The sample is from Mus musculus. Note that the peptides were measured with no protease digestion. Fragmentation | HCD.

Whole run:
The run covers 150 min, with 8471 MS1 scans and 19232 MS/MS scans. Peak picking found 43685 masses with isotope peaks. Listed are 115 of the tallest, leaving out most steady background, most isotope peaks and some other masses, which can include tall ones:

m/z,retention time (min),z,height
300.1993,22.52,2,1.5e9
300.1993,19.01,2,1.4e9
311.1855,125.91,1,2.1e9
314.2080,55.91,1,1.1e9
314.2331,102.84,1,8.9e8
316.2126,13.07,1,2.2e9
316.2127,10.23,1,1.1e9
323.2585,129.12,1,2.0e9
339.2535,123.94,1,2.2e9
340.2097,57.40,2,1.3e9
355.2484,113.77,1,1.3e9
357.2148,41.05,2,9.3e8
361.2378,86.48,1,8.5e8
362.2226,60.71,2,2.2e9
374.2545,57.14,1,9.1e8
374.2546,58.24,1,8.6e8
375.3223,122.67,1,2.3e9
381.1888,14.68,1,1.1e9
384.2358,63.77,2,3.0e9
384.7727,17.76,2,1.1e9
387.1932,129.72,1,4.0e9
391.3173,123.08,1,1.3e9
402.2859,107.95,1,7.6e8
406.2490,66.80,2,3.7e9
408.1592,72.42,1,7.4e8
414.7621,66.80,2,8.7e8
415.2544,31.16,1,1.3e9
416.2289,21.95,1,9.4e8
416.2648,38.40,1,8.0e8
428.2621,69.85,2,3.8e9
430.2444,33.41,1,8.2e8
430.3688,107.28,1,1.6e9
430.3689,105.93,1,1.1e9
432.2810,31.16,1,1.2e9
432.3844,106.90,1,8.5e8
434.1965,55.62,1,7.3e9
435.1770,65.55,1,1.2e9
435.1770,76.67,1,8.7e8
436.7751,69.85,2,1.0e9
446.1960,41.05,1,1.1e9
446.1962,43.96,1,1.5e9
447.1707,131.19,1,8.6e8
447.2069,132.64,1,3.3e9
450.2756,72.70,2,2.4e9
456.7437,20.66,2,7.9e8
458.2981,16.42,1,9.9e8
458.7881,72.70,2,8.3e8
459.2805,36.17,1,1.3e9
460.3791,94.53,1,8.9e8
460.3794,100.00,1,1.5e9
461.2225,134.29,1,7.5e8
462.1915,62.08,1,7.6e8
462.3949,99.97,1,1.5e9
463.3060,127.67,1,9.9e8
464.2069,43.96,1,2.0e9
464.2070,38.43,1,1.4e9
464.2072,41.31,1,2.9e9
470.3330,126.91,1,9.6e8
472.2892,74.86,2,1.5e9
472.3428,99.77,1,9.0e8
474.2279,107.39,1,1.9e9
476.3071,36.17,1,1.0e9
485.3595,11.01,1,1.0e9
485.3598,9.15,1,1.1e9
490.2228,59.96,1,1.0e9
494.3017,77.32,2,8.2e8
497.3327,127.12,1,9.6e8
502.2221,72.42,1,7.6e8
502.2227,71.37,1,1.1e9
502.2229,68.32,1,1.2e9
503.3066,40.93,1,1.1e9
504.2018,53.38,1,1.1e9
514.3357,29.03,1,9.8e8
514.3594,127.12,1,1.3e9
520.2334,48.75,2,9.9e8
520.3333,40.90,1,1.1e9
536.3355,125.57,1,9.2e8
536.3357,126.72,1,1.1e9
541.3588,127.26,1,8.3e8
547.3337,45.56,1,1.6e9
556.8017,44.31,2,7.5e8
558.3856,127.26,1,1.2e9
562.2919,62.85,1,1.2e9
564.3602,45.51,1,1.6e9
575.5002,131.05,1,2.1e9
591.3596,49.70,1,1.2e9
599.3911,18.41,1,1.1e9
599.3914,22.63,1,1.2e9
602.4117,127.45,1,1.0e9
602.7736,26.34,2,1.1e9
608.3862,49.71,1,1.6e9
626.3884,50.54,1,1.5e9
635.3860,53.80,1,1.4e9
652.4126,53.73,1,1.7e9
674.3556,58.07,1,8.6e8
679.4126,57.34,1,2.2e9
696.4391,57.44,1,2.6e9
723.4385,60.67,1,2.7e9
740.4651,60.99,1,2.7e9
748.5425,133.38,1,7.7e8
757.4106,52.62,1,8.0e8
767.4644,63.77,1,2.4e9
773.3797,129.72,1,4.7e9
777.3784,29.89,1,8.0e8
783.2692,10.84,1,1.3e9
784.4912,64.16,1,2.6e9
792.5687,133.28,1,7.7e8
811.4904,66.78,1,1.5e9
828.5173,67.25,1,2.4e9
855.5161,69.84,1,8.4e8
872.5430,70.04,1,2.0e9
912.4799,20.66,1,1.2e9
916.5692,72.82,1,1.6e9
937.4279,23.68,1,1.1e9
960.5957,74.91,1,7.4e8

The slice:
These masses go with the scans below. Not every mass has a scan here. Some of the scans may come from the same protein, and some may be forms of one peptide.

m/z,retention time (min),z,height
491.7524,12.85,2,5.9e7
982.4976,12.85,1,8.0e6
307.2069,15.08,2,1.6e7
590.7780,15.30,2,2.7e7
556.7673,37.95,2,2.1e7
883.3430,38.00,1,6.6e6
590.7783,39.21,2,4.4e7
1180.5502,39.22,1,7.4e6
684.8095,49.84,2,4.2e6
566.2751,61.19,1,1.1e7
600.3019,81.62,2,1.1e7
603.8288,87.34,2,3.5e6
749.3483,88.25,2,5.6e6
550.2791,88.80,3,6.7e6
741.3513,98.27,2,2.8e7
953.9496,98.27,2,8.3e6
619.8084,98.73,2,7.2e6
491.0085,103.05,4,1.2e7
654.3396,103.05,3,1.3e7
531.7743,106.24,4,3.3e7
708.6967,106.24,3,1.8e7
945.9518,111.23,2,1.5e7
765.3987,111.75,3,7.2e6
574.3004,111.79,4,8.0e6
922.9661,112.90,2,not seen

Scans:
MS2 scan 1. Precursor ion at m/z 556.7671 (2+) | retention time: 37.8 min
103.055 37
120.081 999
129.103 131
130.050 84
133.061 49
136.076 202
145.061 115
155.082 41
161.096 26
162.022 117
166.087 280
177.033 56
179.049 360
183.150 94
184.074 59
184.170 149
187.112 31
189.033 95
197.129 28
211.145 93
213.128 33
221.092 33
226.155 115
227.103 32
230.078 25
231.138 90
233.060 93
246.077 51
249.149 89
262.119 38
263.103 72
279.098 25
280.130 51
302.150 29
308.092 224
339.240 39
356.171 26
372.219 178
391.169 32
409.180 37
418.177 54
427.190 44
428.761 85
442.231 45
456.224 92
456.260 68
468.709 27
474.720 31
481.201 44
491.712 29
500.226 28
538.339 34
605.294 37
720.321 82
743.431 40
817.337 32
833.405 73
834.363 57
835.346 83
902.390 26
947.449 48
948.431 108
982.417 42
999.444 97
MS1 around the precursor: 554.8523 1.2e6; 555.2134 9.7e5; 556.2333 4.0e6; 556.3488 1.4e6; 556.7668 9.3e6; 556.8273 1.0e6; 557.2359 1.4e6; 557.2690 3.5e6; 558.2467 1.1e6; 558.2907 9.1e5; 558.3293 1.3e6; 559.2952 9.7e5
Match: IPKTDYDNF
Assignment confidence: 99%
Fragment ions: immonium F (120.081) | immonium Y (136.076) | y1 (166.087) | a2 (183.150) | b2 (211.145) | y2-H2O (262.119) | y2-NH3 (263.103) | y2 (280.130) | b3 (339.240) | int(PKTD) (442.231) | y8-NH3++ (491.712) | y8++ (500.226) | int(PKTDY) (605.294) | int(PKTDYD) (720.321) | b7 (833.405) | y7 (902.390) | b8 (947.449) | y8-NH3 (982.417) | y8 (999.444)

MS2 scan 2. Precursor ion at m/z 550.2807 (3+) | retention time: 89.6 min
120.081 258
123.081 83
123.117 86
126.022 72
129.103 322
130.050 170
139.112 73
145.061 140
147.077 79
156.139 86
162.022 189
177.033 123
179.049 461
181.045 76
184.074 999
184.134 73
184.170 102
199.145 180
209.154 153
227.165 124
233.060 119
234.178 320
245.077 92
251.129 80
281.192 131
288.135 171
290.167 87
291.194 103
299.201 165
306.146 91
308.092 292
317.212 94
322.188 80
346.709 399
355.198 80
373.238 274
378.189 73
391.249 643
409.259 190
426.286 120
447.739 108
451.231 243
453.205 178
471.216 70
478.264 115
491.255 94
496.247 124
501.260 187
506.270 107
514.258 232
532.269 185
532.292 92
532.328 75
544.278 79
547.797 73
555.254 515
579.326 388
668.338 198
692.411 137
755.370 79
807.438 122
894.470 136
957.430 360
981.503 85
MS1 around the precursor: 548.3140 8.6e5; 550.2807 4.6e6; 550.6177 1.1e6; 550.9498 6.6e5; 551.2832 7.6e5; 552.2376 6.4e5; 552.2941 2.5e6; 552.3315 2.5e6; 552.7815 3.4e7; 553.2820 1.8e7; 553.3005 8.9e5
Match: GREPDLSSDIKERF
Assignment confidence: 99%
Fragment ions: immonium F (120.081) | y4++ (290.167) | y2 (322.188) | y5++ (346.709) | b7++ (378.189) | y7++ (447.739) | y3 (451.231) | y8++ (491.255) | p-H2O+++ (544.278) | y9++ (547.797) | b5 (555.254) | y4 (579.326) | b6 (668.338) | y5 (692.411) | b7 (755.370) | y6 (807.438) | y7 (894.470) | b9 (957.430) | y8 (981.503)

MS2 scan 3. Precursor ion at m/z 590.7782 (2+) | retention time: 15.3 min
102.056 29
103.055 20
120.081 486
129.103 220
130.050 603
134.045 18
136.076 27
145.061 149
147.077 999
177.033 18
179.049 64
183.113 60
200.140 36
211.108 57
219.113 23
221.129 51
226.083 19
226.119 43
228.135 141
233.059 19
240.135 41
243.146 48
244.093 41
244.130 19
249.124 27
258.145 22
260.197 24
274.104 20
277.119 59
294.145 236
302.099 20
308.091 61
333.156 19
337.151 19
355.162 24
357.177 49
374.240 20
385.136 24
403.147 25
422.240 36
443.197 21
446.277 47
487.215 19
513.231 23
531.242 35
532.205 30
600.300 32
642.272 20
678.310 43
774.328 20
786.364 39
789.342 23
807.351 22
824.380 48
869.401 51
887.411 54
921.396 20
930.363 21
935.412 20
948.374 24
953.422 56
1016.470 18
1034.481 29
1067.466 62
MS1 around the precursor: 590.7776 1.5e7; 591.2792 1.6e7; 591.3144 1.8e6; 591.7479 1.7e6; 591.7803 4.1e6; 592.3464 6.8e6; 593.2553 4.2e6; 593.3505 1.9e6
Match: INEKDGETFQ
Assignment confidence: 99%
Fragment ions: immonium E (102.056) | immonium F (120.081) | y1-NH3 (130.050) | y1 (147.077) | a2 (200.140) | b2-NH3 (211.108) | int(TF-CO) (221.129) | int(NE-H2O) (226.083) | b2 (228.135) | int(EK-H2O) (240.135) | int(NE) (244.093) | int(KD) (244.130) | int(TF) (249.124) | int(EK) (258.145) | y2-NH3 (277.119) | y2 (294.145) | int(DGE) (302.099) | b3 (357.177) | int(DGET) (403.147) | int(NEKD) (487.215) | b5 (600.300) | b7 (786.364) | y7-NH3 (807.351) | y7 (824.380) | b8-H2O (869.401) | b8 (887.411) | y8-H2O (935.412) | y8 (953.422) | b9-H2O (1016.470) | b9 (1034.481) | y9 (1067.466)

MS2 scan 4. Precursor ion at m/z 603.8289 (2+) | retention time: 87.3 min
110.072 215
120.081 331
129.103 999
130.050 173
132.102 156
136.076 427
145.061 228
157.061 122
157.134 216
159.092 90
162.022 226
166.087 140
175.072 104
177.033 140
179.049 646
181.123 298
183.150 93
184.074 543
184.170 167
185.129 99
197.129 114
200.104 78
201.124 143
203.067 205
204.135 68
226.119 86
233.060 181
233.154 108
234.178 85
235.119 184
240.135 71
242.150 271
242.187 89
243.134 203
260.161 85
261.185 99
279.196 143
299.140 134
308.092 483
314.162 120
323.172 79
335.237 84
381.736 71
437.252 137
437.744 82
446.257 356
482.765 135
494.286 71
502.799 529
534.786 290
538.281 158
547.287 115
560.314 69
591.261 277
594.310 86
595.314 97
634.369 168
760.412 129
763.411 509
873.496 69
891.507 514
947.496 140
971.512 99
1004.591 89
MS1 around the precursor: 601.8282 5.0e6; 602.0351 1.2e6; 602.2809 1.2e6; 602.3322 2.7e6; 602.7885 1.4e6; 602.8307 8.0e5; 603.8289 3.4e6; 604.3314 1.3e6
Match: SDIKERFAQL
Assignment confidence: 99%
Fragment ions: immonium F (120.081) | y1 (132.102) | a2 (175.072) | b2 (203.067) | y2-H2O (242.150) | y2-NH3 (243.134) | y2 (260.161) | y7-H2O++ (437.252) | y7-NH3++ (437.744) | y7++ (446.257) | y8-NH3++ (494.286) | y8++ (502.799) | b9++ (538.281) | y9++ (560.314) | p-NH3++ (595.314) | y5 (634.369) | y6 (763.411) | y7-H2O (873.496) | y7 (891.507) | b8 (947.496) | y8 (1004.591)

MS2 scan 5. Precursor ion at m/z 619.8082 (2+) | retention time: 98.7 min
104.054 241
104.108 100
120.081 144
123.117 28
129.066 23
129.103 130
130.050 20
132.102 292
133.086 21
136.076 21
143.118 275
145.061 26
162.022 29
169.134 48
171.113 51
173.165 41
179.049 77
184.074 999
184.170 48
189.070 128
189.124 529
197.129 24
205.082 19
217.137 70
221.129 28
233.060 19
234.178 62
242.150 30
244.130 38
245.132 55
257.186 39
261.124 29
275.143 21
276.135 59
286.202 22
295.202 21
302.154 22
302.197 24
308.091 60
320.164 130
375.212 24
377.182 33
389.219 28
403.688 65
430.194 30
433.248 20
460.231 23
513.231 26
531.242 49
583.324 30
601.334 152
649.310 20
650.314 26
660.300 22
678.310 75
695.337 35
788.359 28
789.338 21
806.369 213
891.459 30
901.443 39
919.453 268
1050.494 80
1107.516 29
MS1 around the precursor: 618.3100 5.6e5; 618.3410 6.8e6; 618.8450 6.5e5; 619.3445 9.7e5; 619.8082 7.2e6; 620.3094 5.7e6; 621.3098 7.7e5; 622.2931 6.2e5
Match: KDGETFQLMGL
Assignment confidence: 99%
Fragment ions: immonium M (104.054) | immonium F (120.081) | y1 (132.102) | y2-H2O (171.113) | int(MG) (189.070) | y2 (189.124) | int(LM-CO) (217.137) | int(QL) (242.150) | b2 (244.130) | int(LM) (245.132) | int(FQ) (276.135) | y3-H2O (302.154) | y3 (320.164) | int(TFQ) (377.182) | int(FQL) (389.219) | b7++ (403.688) | b4 (430.194) | y4 (433.248) | b8++ (460.231) | b5-H2O (513.231) | b5 (531.242) | a6 (650.314) | b6-H2O (660.300) | b6 (678.310) | b7-H2O (788.359) | b7-NH3 (789.338) | b7 (806.369) | a8 (891.459) | b8-H2O (901.443) | b8 (919.453) | b9 (1050.494) | b10 (1107.516)

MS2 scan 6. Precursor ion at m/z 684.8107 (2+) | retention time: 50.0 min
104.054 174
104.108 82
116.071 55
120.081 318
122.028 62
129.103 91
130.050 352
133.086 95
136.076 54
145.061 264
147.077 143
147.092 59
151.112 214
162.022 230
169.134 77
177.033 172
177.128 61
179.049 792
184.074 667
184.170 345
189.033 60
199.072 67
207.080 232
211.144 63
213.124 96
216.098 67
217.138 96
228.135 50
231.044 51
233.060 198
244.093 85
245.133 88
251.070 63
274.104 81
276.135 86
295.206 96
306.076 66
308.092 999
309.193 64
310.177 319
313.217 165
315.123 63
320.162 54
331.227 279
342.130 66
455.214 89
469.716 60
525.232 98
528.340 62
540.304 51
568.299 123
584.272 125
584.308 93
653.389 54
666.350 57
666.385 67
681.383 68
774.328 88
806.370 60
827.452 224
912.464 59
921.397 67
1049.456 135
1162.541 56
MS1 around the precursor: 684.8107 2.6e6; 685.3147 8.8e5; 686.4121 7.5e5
Match: NEKDGETFQLMG
Assignment confidence: 90%
Fragment ions: immonium M (104.054) | immonium F (120.081) | y2 (207.080) | a2 (216.098) | b2 (244.093) | y3 (320.162) | b9++ (525.232) | b7 (774.328) | b8 (921.397) | b9 (1049.456) | b10 (1162.541)

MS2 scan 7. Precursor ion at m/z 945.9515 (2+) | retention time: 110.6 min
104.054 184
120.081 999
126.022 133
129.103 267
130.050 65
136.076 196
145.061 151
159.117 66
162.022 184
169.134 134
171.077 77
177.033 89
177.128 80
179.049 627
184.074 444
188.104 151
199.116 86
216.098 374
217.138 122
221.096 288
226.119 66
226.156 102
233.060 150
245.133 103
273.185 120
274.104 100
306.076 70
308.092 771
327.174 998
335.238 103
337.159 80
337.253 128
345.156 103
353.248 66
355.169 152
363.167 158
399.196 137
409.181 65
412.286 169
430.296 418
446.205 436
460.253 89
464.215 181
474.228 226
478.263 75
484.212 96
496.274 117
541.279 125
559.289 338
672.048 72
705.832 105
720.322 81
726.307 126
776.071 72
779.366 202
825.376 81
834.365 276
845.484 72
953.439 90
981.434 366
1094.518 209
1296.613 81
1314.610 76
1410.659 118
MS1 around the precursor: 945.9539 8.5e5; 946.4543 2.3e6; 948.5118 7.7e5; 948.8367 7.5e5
Match: NTFTIPKTDYDNFLMA
Assignment confidence: 99%
Fragment ions: immonium M (104.054) | immonium F (120.081) | immonium Y (136.076) | a2 (188.104) | b2 (216.098) | y2 (221.096) | b3-H2O (345.156) | b3 (363.167) | b4-H2O (446.205) | b4 (464.215) | b5-H2O (559.289) | b12++ (705.832) | int(PKTDYD) (720.322) | b13++ (779.366) | b11 (1296.613) | y11 (1314.610) | b12 (1410.659)

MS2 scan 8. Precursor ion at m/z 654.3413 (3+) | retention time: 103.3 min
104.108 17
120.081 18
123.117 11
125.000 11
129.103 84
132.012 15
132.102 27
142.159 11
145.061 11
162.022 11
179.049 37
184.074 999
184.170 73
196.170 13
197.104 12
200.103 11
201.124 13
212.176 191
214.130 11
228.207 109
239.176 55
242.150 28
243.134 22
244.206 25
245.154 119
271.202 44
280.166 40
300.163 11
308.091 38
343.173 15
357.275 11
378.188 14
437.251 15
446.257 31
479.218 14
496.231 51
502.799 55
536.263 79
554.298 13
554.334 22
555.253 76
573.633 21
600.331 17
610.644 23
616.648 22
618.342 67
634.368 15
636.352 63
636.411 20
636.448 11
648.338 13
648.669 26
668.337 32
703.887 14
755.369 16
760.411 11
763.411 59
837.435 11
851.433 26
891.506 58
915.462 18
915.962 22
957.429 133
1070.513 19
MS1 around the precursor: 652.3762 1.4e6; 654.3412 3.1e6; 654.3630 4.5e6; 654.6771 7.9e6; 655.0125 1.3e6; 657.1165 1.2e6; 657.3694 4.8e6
Compared with scan 2, the neutral mass is about 312.18 Da heavier. The peaks in common include that scan's b5, b6, b7, b7++ and b9. Shifted by that mass, divided by the ion's charge: that scan's y2 to 634.368 (y5 here), y3 to 763.411 (y6 here), y4 to 891.506 (y7 here), y4++ to 446.257 (y7++ here), y5++ to 502.799 (y8++ here).
Match: GREPDLSSDIKERFAQL
Assignment confidence: 99%
Fragment ions: immonium F (120.081) | y1 (132.102) | b2-NH3 (197.104) | b2 (214.130) | y2-H2O (242.150) | y2-NH3 (243.134) | b3 (343.173) | b7++ (378.188) | y7-H2O++ (437.251) | y7++ (446.257) | b9++ (479.218) | y8++ (502.799) | b5 (555.253) | y5 (634.368) | p-H2O+++ (648.338) | p-NH3+++ (648.669) | b6 (668.337) | y12++ (703.887) | b7 (755.369) | y6 (763.411) | b15++ (851.433) | y7 (891.506) | b16++ (915.462) | b16++ isotope (915.962) | b9 (957.429) | b10 (1070.513)

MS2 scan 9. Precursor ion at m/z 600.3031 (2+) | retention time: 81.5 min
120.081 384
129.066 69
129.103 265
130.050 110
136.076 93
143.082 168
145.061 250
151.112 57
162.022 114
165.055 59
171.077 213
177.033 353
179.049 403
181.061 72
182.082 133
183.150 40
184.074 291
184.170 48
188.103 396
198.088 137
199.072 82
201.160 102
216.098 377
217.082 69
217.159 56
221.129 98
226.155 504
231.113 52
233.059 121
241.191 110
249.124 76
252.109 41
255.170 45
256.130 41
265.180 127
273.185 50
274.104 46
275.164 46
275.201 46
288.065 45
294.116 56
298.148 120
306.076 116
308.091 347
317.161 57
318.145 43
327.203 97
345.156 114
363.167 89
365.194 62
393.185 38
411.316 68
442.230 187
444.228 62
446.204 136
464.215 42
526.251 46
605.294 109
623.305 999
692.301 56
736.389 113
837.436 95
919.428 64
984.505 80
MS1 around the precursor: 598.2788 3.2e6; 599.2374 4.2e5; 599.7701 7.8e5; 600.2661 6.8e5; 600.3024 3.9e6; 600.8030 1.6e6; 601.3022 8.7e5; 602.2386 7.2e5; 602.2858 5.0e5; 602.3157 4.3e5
Relative to scan 7, the neutral mass is about 691.30 Da lighter. Recurring here: scan 7's b2, b3 and b4. Shifted by that mass: that scan's y11 to 623.305 (y5 here).
Match: NTFTIPKTDY
Assignment confidence: 99%
Fragment ions: immonium F (120.081) | immonium Y (136.076) | y1 (182.082) | a2 (188.103) | b2-H2O (198.088) | b2-NH3 (199.072) | b2 (216.098) | int(PKT) (327.203) | b3-H2O (345.156) | b3 (363.167) | int(PKTD) (442.230) | b4-H2O (446.204) | b4 (464.215) | y4 (526.251) | y5-H2O (605.294) | y5 (623.305) | y6 (736.389) | y7 (837.436) | y8 (984.505)

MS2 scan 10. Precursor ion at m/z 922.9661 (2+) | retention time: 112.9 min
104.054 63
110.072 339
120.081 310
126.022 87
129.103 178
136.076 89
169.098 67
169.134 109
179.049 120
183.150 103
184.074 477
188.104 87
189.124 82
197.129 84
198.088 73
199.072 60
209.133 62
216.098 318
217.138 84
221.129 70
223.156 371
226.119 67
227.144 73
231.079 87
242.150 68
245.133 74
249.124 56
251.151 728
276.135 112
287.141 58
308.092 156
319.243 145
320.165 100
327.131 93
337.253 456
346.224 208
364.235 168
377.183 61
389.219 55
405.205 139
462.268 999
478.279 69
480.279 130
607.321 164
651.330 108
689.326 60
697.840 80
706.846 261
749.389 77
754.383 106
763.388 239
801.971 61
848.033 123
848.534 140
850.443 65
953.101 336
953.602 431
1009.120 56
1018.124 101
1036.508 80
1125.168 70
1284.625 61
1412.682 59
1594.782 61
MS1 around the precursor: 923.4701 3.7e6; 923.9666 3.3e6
Relative to scan 5, the neutral mass is about 606.32 Da heavier. Recurring here: scan 5's y2 and y3. Moved by the same mass, divided by the ion's charge: scan 5's b2 to 850.443 (b7 here), b4 to 1036.508 (b9 here), b6 to 1284.625 (b11 here), b7 to 1412.682 (b12 here), b7++ to 706.846 (b12++ here).
Match: HLINEKDGETFQLMGL
Assignment confidence: 99%
Fragment ions: immonium M (104.054) | immonium H (110.072) | immonium F (120.081) | y2 (189.124) | a2 (223.156) | b2 (251.151) | y3 (320.165) | b3-H2O (346.224) | b3 (364.235) | int(TFQ) (377.183) | int(FQL) (389.219) | b4 (478.279) | b5 (607.321) | b12-H2O++ (697.840) | b12++ (706.846) | b13-H2O++ (754.383) | b13++ (763.388) | b7 (850.443) | b9 (1036.508) | b11 (1284.625) | b12 (1412.682) | y14 (1594.782)

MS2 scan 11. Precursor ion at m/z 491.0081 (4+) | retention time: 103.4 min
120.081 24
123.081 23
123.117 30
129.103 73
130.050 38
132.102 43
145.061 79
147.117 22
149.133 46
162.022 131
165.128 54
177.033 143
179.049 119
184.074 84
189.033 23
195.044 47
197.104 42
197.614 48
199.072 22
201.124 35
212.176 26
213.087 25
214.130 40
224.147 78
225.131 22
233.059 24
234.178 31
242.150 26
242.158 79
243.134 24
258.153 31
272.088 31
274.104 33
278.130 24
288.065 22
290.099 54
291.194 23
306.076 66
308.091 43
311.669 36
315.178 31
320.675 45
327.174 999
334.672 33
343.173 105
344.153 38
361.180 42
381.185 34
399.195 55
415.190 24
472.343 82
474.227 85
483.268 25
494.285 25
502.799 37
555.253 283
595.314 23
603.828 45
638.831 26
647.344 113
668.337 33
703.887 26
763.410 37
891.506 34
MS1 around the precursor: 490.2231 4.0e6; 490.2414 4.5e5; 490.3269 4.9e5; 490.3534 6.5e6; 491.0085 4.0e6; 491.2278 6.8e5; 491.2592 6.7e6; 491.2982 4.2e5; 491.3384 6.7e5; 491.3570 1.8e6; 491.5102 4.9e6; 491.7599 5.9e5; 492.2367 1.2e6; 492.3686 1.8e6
Same neutral mass as scan 8, at another charge and at about the same time. The peaks in common include scan 8's b3, b5, b6, y1, y6, y7, y8++ and y12++.
Match: GREPDLSSDIKERFAQL
Assignment confidence: 99%
Fragment ions: immonium F (120.081) | y1 (132.102) | b2-NH3 (197.104) | b2 (214.130) | y2-H2O (242.150) | y2-NH3 (243.134) | int(SSD-H2O) (272.088) | b5++ (278.130) | int(SSD) (290.099) | a3 (315.178) | b6++ (334.672) | b3 (343.173) | y8-NH3++ (494.285) | y8++ (502.799) | b5 (555.253) | y10-NH3++ (595.314) | y10++ (603.828) | y11-NH3++ (638.831) | y11++ (647.344) | b6 (668.337) | y12++ (703.887) | y6 (763.410) | y7 (891.506)

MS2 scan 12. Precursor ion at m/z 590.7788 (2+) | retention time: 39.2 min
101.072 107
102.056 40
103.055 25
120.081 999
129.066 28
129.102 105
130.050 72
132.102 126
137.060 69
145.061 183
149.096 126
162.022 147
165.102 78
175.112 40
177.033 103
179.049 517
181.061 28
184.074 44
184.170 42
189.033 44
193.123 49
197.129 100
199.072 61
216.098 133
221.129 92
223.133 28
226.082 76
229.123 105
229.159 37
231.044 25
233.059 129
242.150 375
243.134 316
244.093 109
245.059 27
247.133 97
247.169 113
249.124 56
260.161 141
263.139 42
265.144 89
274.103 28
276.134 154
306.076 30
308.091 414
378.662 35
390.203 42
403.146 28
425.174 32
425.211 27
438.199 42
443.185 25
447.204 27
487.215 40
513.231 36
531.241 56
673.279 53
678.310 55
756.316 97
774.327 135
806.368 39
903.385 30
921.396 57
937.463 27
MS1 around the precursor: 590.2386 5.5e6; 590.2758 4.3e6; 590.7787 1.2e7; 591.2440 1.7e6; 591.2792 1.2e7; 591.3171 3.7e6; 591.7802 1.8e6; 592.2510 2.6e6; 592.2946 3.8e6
Against scan 6, the neutral mass is about 188.06 Da lighter. The peaks in common include scan 6's b2, b7 and b8. Moved by the same mass: scan 6's y3 to 132.102 (y1 here).
Match: NEKDGETFQL
Assignment confidence: 99%
Fragment ions: immonium Q (101.072) | immonium E (102.056) | immonium F (120.081) | y1 (132.102) | a2 (216.098) | b2-H2O (226.082) | y2-H2O (242.150) | y2-NH3 (243.134) | b2 (244.093) | y2 (260.161) | b7-H2O++ (378.662) | y3-NH3 (390.203) | int(DGET) (403.146) | b4 (487.215) | b6 (673.279) | b7-H2O (756.316) | b7 (774.327) | b8-H2O (903.385) | b8 (921.396) | y8 (937.463)

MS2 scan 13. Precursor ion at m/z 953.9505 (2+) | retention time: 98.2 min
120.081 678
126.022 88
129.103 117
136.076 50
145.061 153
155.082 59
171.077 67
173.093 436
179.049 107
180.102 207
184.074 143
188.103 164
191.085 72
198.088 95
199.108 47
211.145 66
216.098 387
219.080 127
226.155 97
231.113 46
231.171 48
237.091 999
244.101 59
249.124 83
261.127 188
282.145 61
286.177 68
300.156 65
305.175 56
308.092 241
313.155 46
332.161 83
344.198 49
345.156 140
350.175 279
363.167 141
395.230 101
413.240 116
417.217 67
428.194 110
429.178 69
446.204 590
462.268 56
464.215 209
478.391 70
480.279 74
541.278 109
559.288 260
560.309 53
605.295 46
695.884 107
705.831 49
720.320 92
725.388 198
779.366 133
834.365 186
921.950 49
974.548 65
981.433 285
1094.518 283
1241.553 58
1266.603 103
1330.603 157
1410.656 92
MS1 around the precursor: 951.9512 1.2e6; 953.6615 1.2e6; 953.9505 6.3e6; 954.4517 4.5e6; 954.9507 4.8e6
Against scan 7, the neutral mass is about 16.00 Da heavier. The peaks in common include that scan's b2, b3, b4, b12, b12++ and b13++. Shifted by that mass: scan 7's y2 to 237.091, y11 to 1330.603.
Match: NTFTIPKTDYDNFLM[Oxidation]A
Assignment confidence: 90%
Fragment ions: immonium F (120.081) | immonium Y (136.076) | y2-CH4SO (173.093) | a2 (188.103) | b2-H2O (198.088) | int(IP) (211.145) | b2 (216.098) | y2-H2O (219.080) | int(PK) (226.155) | int(TF-H2O) (231.113) | y2 (237.091) | int(TF) (249.124) | int(LM[Oxidation]) (261.127) | y3-CH4SO (286.177) | b3-H2O (345.156) | y3 (350.175) | b3 (363.167) | b4-H2O (446.204) | b4 (464.215) | b5-H2O (559.288) | int(PKTDY) (605.295) | b12++ (705.831) | int(PKTDYD) (720.320) | b13++ (779.366) | p-CH4SO++ (921.950) | y11-CH4SO (1266.603) | y11 (1330.603) | b12 (1410.656)

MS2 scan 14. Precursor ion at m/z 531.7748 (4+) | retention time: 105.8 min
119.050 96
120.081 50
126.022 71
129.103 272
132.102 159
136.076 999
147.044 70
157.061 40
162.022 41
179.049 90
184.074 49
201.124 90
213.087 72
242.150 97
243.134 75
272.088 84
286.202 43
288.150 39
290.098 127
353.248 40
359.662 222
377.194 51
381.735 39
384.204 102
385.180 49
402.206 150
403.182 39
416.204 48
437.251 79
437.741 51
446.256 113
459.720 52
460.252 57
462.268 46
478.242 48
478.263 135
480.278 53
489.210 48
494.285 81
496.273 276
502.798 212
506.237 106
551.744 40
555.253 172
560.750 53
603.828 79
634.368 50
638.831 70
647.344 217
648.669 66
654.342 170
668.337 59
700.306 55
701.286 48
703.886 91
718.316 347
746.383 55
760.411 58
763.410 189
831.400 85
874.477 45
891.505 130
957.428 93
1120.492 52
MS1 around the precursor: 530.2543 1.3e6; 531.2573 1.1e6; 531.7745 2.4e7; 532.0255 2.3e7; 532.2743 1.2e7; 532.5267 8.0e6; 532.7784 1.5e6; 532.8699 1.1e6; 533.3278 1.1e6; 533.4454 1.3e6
Relative to scan 11, this peptide measures about 163.07 Da heavier. Shared peaks include that scan's y1, y6, y7, y8++, y10++, y11++ and y12++. Shifted by that mass, divided by the ion's charge: scan 11's b2 to 377.194 (b3 here), b3 to 506.237 (b4 here), b5 to 718.316 (b6 here), b5++ to 359.662 (b6++ here), b6 to 831.400 (b7 here).
Match: YGREPDLSSDIKERFAQL
Assignment confidence: 99%
Fragment ions: immonium F (120.081) | y1 (132.102) | immonium Y (136.076) | int(LS) (201.124) | int(PD) (213.087) | y2-H2O (242.150) | y2-NH3 (243.134) | int(SSD-H2O) (272.088) | int(SSD) (290.098) | b6++ (359.662) | b3 (377.194) | int(DLSS) (403.182) | b7++ (416.204) | y7-H2O++ (437.251) | y7-NH3++ (437.741) | y7++ (446.256) | b8++ (459.720) | y4-H2O (460.252) | a4 (478.242) | y4 (478.263) | b4-NH3 (489.210) | y8-NH3++ (494.285) | y8++ (502.798) | b4 (506.237) | b10-H2O++ (551.744) | b10++ (560.750) | y10++ (603.828) | y5 (634.368) | y11-NH3++ (638.831) | y11++ (647.344) | y17+++ (654.342) | b6-H2O (700.306) | b6-NH3 (701.286) | y12++ (703.886) | b6 (718.316) | y6-NH3 (746.383) | y6 (763.410) | b7 (831.400) | y7-NH3 (874.477) | y7 (891.505) | b10 (1120.492)

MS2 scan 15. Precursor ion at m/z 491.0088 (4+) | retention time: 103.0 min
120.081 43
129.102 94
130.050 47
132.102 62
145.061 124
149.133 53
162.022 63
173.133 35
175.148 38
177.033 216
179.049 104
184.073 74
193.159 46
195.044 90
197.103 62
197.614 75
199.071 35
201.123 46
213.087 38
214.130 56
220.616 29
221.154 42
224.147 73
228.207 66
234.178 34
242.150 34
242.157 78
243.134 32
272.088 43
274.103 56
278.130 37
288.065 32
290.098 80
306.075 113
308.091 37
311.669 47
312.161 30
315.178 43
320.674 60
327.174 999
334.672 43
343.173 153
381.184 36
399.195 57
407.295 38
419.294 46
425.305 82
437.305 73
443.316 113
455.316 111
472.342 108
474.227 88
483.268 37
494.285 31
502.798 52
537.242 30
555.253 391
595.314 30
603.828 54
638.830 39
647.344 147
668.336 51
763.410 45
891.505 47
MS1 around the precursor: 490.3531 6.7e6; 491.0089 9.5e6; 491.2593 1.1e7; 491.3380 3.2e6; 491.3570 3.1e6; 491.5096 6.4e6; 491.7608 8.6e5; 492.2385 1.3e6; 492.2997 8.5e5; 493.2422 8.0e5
Same precursor as scan 11 and at about the same time. The peaks in common include scan 11's b6, b6++, y1, y6, y7, y8++, y10++ and y11++.
Match: GREPDLSSDIKERFAQL
Assignment confidence: 99%
Fragment ions: immonium F (120.081) | y1 (132.102) | b2-NH3 (197.103) | b2 (214.130) | b4++ (220.616) | y2-H2O (242.150) | y2-NH3 (243.134) | int(SSD-H2O) (272.088) | b5++ (278.130) | int(SSD) (290.098) | a3 (315.178) | b6++ (334.672) | b3 (343.173) | y8-NH3++ (494.285) | y8++ (502.798) | b5-H2O (537.242) | b5 (555.253) | y10-NH3++ (595.314) | y10++ (603.828) | y11-NH3++ (638.830) | y11++ (647.344) | b6 (668.336) | y6 (763.410) | y7 (891.505)

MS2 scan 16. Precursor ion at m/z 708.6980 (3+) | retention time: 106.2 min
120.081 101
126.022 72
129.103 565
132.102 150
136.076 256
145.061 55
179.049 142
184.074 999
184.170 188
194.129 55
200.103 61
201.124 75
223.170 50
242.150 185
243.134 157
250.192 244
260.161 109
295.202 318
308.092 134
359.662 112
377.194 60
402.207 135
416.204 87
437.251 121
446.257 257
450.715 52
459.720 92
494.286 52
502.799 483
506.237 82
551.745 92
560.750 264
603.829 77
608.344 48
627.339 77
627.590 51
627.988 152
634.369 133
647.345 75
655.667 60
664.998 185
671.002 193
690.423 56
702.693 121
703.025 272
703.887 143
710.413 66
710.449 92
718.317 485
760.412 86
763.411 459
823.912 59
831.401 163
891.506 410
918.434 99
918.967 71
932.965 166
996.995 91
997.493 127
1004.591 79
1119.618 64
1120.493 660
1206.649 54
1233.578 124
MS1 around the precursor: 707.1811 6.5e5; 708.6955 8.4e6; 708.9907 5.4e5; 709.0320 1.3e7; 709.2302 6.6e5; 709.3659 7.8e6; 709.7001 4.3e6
The same neutral mass as scan 14, in a different charge state and at about the same time. Shared peaks include scan 14's y5, y6, y7, y7++, y8++, y10++, y11++ and y12++.
Match: YGREPDLSSDIKERFAQL
Assignment confidence: 99%
Fragment ions: immonium F (120.081) | y1 (132.102) | immonium Y (136.076) | int(AQ) (200.103) | int(LS) (201.124) | y2-H2O (242.150) | y2-NH3 (243.134) | y2 (260.161) | b6++ (359.662) | b3 (377.194) | b7++ (416.204) | y7-H2O++ (437.251) | y7++ (446.257) | b8-H2O++ (450.715) | b8++ (459.720) | y8-NH3++ (494.286) | y8++ (502.799) | b4 (506.237) | b10-H2O++ (551.745) | b10++ (560.750) | y10++ (603.829) | y5 (634.369) | y11++ (647.345) | p-H2O+++ (702.693) | p-NH3+++ (703.025) | y12++ (703.887) | b6 (718.317) | y6 (763.411) | b14++ (823.912) | b7 (831.401) | y7 (891.506) | b8 (918.434) | b16++ (932.965) | b17++ (996.995) | b17++ isotope (997.493) | y8 (1004.591) | y9 (1119.618) | b10 (1120.493) | y10 (1206.649) | b11 (1233.578)

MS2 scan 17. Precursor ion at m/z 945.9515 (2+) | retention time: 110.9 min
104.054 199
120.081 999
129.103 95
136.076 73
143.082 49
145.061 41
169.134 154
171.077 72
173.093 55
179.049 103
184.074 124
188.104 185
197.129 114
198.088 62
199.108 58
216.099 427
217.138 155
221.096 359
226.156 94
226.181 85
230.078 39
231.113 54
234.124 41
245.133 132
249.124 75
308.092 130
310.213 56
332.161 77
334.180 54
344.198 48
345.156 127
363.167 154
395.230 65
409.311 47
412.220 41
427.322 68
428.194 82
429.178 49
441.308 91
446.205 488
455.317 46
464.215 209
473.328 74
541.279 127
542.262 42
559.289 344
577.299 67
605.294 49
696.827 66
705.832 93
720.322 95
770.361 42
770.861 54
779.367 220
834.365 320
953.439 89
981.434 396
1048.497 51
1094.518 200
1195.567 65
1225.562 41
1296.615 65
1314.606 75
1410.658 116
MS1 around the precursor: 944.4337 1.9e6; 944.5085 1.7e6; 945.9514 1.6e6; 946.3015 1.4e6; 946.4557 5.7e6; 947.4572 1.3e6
Same precursor as scan 7 and at about the same time. Shared peaks include that scan's b3, b4, b11, b12, b12++, b13++, y2 and y11.
Match: NTFTIPKTDYDNFLMA
Assignment confidence: 99%
Fragment ions: immonium M (104.054) | immonium F (120.081) | immonium Y (136.076) | a2 (188.104) | b2-H2O (198.088) | b2 (216.099) | int(LM-CO) (217.138) | y2 (221.096) | int(PK) (226.156) | int(DN) (230.078) | int(TF-H2O) (231.113) | int(LM) (245.133) | int(TF) (249.124) | y3 (334.180) | b3-H2O (345.156) | b3 (363.167) | b4-H2O (446.205) | b4 (464.215) | b5-H2O (559.289) | b5 (577.299) | int(PKTDY) (605.294) | b12-H2O++ (696.827) | b12++ (705.832) | int(PKTDYD) (720.322) | b13-H2O++ (770.361) | b13-H2O++ isotope (770.861) | b13++ (779.367) | b11 (1296.615) | y11 (1314.606) | b12 (1410.658)

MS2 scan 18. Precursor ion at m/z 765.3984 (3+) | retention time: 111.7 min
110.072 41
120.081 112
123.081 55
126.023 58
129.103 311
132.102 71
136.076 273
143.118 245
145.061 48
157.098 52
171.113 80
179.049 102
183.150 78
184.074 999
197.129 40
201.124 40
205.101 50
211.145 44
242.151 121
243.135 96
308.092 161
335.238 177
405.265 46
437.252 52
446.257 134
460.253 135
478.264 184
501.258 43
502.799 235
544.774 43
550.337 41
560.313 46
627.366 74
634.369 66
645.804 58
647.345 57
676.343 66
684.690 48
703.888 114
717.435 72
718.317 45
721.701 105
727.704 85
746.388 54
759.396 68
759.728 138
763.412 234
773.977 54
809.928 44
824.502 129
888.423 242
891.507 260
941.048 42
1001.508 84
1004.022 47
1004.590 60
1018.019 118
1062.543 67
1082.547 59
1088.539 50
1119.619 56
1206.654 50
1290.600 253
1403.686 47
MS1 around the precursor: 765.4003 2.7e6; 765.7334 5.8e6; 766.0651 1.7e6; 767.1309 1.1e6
Against scan 16, the neutral mass is about 170.10 Da heavier. The peaks in common include scan 16's y7, y7++, y8, y8++, y9, y10, y11++ and y12++. Moved by the same mass, divided by the ion's charge: scan 16's b4 to 676.343 (b6 here), b6 to 888.423 (b8 here), b7 to 1001.508 (b9 here), b7++ to 501.258 (b9++ here), b8 to 1088.539 (b10 here).
Match: GLYGREPDLSSDIKERFAQL
Assignment confidence: 99%
Fragment ions: immonium F (120.081) | y1 (132.102) | immonium Y (136.076) | a2 (143.118) | b2 (171.113) | int(LS) (201.124) | y2-H2O (242.151) | y2-NH3 (243.135) | y7-H2O++ (437.252) | y7++ (446.257) | y4-H2O (460.253) | y4 (478.264) | b9++ (501.258) | y8++ (502.799) | b10++ (544.774) | y9++ (560.313) | y5 (634.369) | b12++ (645.804) | y11++ (647.345) | b6 (676.343) | y12++ (703.888) | y6-NH3 (746.388) | p-H2O+++ (759.396) | p-NH3+++ (759.728) | y6 (763.412) | y14++ (809.928) | b8 (888.423) | y7 (891.507) | b9 (1001.508) | y8 (1004.590) | b18++ (1018.019) | y18++ (1062.543) | b10 (1088.539) | y9 (1119.619) | y10 (1206.654) | b12 (1290.600) | b13 (1403.686)

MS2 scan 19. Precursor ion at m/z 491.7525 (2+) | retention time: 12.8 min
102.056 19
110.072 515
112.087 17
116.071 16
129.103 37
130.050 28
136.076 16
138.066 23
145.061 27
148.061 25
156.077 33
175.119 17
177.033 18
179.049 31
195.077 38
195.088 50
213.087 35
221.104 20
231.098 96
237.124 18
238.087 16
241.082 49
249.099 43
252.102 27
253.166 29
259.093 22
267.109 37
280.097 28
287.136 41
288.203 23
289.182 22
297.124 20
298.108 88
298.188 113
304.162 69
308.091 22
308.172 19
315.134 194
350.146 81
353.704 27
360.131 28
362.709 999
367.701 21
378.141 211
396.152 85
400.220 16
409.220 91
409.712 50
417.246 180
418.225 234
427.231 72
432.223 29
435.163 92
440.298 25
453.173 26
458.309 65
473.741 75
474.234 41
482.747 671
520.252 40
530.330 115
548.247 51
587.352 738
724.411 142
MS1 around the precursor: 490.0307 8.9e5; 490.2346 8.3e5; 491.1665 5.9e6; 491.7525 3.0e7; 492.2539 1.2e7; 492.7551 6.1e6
Match: EEHGILRE
Assignment confidence: 90%
Competing matches: EEHGIIRE - 5%
Fragment ions (best match): a1 (102.056) | immonium H (110.072) | immonium R-NH3 (112.087) | y1-H2O (130.050) | y1 (148.061) | int(HG) (195.088) | a2 (231.098) | b2-H2O (241.082) | int(EH-H2O) (249.099) | b2 (259.093) | int(EH) (267.109) | y2-NH3 (287.136) | y2 (304.162) | int(HGI) (308.172) | y6-H2O++ (353.704) | y6++ (362.709) | b3-H2O (378.141) | b3 (396.152) | y3-NH3 (400.220) | b7-H2O++ (409.220) | b7-NH3++ (409.712) | y3 (417.246) | b7++ (418.225) | y7++ (427.231) | b4-H2O (435.163) | int(GILR) (440.298) | b4 (453.173) | p-H2O++ (482.747) | y4 (530.330) | b5-H2O (548.247) | y5 (587.352) | y6 (724.411)

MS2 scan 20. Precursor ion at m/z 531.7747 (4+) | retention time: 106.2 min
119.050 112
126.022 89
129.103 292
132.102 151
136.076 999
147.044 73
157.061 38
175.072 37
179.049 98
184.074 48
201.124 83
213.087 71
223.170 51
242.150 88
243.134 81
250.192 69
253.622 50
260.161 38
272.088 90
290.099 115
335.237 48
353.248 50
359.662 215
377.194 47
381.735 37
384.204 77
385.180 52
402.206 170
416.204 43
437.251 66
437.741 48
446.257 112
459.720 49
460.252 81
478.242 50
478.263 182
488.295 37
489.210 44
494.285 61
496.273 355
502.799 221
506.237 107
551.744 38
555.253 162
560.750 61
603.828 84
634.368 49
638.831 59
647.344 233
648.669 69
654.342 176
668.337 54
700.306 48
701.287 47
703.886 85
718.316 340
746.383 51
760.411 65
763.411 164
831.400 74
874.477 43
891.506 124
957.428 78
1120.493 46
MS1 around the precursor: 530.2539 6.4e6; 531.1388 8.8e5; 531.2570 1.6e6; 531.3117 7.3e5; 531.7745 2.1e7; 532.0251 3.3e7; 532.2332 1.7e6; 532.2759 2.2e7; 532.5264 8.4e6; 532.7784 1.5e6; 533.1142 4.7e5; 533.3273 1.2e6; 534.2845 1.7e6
Same precursor as scan 14 and at about the same time. The peaks in common include that scan's y6, y7, y7++, y8++, y10++, y11++, y12++ and y17+++.
Match: YGREPDLSSDIKERFAQL
Assignment confidence: 99%
Fragment ions: y1 (132.102) | immonium Y (136.076) | int(SS-H2O) (157.061) | int(SS) (175.072) | int(LS) (201.124) | int(PD) (213.087) | y2-H2O (242.150) | y2-NH3 (243.134) | b4++ (253.622) | y2 (260.161) | int(SSD-H2O) (272.088) | int(SSD) (290.099) | b6++ (359.662) | b3 (377.194) | b7++ (416.204) | y7-H2O++ (437.251) | y7-NH3++ (437.741) | y7++ (446.257) | b8++ (459.720) | y4-H2O (460.252) | a4 (478.242) | y4 (478.263) | b4-NH3 (489.210) | y8-NH3++ (494.285) | y8++ (502.799) | b4 (506.237) | b10-H2O++ (551.744) | b10++ (560.750) | y10++ (603.828) | y5 (634.368) | y11-NH3++ (638.831) | y11++ (647.344) | y17+++ (654.342) | b6-H2O (700.306) | b6-NH3 (701.287) | y12++ (703.886) | b6 (718.316) | y6-NH3 (746.383) | y6 (763.411) | b7 (831.400) | y7-NH3 (874.477) | y7 (891.506) | b10 (1120.493)

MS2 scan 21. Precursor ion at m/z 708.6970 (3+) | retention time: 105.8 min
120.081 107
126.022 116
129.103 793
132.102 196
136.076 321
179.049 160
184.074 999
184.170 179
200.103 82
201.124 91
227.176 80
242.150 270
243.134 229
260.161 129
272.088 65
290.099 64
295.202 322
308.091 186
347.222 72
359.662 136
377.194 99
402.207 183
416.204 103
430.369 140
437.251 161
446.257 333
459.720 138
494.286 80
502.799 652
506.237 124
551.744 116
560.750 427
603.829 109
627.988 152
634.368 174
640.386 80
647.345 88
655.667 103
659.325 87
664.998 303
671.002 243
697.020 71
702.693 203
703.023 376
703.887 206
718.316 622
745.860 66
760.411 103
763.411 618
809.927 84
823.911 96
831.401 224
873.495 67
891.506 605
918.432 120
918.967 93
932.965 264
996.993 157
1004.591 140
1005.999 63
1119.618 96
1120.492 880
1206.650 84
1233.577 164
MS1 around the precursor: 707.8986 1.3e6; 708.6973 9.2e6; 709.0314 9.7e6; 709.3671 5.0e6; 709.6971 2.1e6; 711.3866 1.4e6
The same neutral mass as scan 20, at another charge and at about the same time. The peaks in common include that scan's y5, y6, y7, y7++, y8++, y10++, y11++ and y12++.
Match: YGREPDLSSDIKERFAQL
Assignment confidence: 99%
Fragment ions: immonium F (120.081) | y1 (132.102) | immonium Y (136.076) | int(AQ) (200.103) | int(LS) (201.124) | y2-H2O (242.150) | y2-NH3 (243.134) | y2 (260.161) | int(SSD-H2O) (272.088) | int(SSD) (290.099) | b6++ (359.662) | b3 (377.194) | b7++ (416.204) | y7-H2O++ (437.251) | y7++ (446.257) | b8++ (459.720) | y8-NH3++ (494.286) | y8++ (502.799) | b4 (506.237) | b10-H2O++ (551.744) | b10++ (560.750) | y10++ (603.829) | y5 (634.368) | y11++ (647.345) | p-H2O+++ (702.693) | p-NH3+++ (703.023) | y12++ (703.887) | b6 (718.316) | b13++ (745.860) | y6 (763.411) | y14++ (809.927) | b14++ (823.911) | b7 (831.401) | y7-H2O (873.495) | y7 (891.506) | b8 (918.432) | b16++ (932.965) | b17++ (996.993) | y8 (1004.591) | y9 (1119.618) | b10 (1120.492) | y10 (1206.650) | b11 (1233.577)

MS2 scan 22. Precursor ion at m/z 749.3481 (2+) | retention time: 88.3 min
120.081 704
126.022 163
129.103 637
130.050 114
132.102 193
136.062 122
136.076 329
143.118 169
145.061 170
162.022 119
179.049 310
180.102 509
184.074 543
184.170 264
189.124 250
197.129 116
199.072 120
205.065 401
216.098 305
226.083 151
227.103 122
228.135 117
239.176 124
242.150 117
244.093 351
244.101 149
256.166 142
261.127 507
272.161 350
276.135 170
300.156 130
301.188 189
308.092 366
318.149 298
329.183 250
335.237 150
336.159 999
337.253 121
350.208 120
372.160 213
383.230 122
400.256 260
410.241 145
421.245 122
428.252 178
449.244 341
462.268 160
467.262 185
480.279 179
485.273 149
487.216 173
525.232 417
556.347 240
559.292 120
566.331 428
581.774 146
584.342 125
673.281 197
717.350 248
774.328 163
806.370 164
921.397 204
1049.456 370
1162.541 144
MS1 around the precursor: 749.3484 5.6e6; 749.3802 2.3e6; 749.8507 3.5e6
Compared with scan 6, this peptide measures about 129.07 Da heavier. Shared peaks include that scan's b2, b7, b8, b9, b9++ and b10. Moved by the same mass: scan 6's y2 to 336.159 (y3 here), y3 to 449.244 (y4 here).
Match: NEKDGETFQLM[Oxidation]GL
Assignment confidence: 99%
Fragment ions: immonium F (120.081) | y1 (132.102) | y2 (189.124) | a2 (216.098) | b2-H2O (226.083) | b2 (244.093) | y3-CH4SO (272.161) | y3-H2O (318.149) | y3 (336.159) | y4 (449.244) | b4 (487.216) | b9++ (525.232) | b10++ (581.774) | b6 (673.281) | p-CH4SO++ (717.350) | b7 (774.328) | b8 (921.397) | b9 (1049.456) | b10 (1162.541)

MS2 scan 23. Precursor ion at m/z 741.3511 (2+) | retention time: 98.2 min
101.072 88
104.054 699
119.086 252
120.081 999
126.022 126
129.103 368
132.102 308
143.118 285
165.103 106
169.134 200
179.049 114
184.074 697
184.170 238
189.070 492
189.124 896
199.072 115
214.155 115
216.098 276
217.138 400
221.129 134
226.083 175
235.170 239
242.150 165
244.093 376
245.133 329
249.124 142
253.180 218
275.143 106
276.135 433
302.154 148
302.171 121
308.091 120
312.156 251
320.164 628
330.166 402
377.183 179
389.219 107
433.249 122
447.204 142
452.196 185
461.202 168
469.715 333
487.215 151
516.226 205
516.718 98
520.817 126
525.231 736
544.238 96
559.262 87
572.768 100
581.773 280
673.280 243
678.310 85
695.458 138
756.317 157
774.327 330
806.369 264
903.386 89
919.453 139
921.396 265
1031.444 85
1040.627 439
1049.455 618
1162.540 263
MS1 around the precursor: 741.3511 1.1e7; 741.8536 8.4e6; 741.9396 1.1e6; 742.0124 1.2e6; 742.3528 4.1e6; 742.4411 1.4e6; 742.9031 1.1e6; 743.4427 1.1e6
Relative to scan 22, this peptide measures about 15.99 Da lighter. Shared peaks include that scan's b7, b8, b9, b9++, b10, b10++, y1 and y2. Moved by the same mass: scan 22's y3 to 320.164, y4 to 433.249.
Match: NEKDGETFQLMGL
Assignment confidence: 99%
Fragment ions: immonium Q (101.072) | immonium M (104.054) | immonium F (120.081) | y1 (132.102) | int(MG) (189.070) | y2 (189.124) | int(QL-CO) (214.155) | a2 (216.098) | int(LM-CO) (217.138) | int(TF-CO) (221.129) | b2-H2O (226.083) | int(QL) (242.150) | b2 (244.093) | int(LM) (245.133) | int(TF) (249.124) | int(FQ) (276.135) | y3-H2O (302.154) | y3 (320.164) | int(TFQ) (377.183) | int(FQL) (389.219) | y4 (433.249) | b8-H2O++ (452.196) | b8++ (461.202) | b4 (487.215) | b9-H2O++ (516.226) | b9-NH3++ (516.718) | b9++ (525.231) | b5 (544.238) | b10-H2O++ (572.768) | b10++ (581.773) | b6 (673.280) | b7-H2O (756.317) | b7 (774.327) | b8-H2O (903.386) | b8 (921.396) | b9-H2O (1031.444) | b9 (1049.455) | b10 (1162.540)

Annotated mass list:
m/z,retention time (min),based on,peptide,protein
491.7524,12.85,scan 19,EEHGILRE,Mup11 (or a close relative)
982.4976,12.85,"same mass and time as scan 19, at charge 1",EEHGILRE,Mup11 (or a close relative)
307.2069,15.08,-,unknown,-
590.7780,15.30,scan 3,INEKDGETFQ,Mup11 (or a close relative)
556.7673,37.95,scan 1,IPKTDYDNF,Mup11 (or a close relative)
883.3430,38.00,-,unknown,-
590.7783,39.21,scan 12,NEKDGETFQL,Mup11 (or a close relative)
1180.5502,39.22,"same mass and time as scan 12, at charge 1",NEKDGETFQL,Mup11 (or a close relative)
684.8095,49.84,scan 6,NEKDGETFQLMG,Mup11 (or a close relative)
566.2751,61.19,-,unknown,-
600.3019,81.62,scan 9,NTFTIPKTDY,Mup11 (or a close relative)
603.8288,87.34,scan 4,SDIKERFAQL,Mup11 (or a close relative)
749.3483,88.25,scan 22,NEKDGETFQLM[Oxidation]GL,Mup11 (or a close relative)
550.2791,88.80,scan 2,GREPDLSSDIKERF,Mup11 (or a close relative)
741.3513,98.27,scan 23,NEKDGETFQLMGL,Mup11 (or a close relative)
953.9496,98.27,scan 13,NTFTIPKTDYDNFLM[Oxidation]A,Mup11 (or a close relative)
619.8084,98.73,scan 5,KDGETFQLMGL,Mup11 (or a close relative)
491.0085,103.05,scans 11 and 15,GREPDLSSDIKERFAQL,Mup11 (or a close relative)
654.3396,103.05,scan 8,GREPDLSSDIKERFAQL,Mup11 (or a close relative)
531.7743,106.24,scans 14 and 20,YGREPDLSSDIKERFAQL,Mup11 (or a close relative)
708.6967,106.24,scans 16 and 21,YGREPDLSSDIKERFAQL,Mup11 (or a close relative)
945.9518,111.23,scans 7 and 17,NTFTIPKTDYDNFLMA,Mup11 (or a close relative)
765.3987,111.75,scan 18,GLYGREPDLSSDIKERFAQL,Mup11 (or a close relative)
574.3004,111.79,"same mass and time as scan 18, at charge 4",GLYGREPDLSSDIKERFAQL,Mup11 (or a close relative)
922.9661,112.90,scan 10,HLINEKDGETFQLMGL,Mup11 (or a close relative)

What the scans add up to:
- Scans 1, 2, 3, 4, 5, 6, 7, 8, 9, 10, 11, 12, 13, 14, 15, 16, 17, 18, 19, 20, 21, 22 and 23: 15 peptides of Major urinary protein 11 (Mup11, P04938). These scans cover residues 107-156 and 158-165 of its 181 residues. Each could also come from a close relative.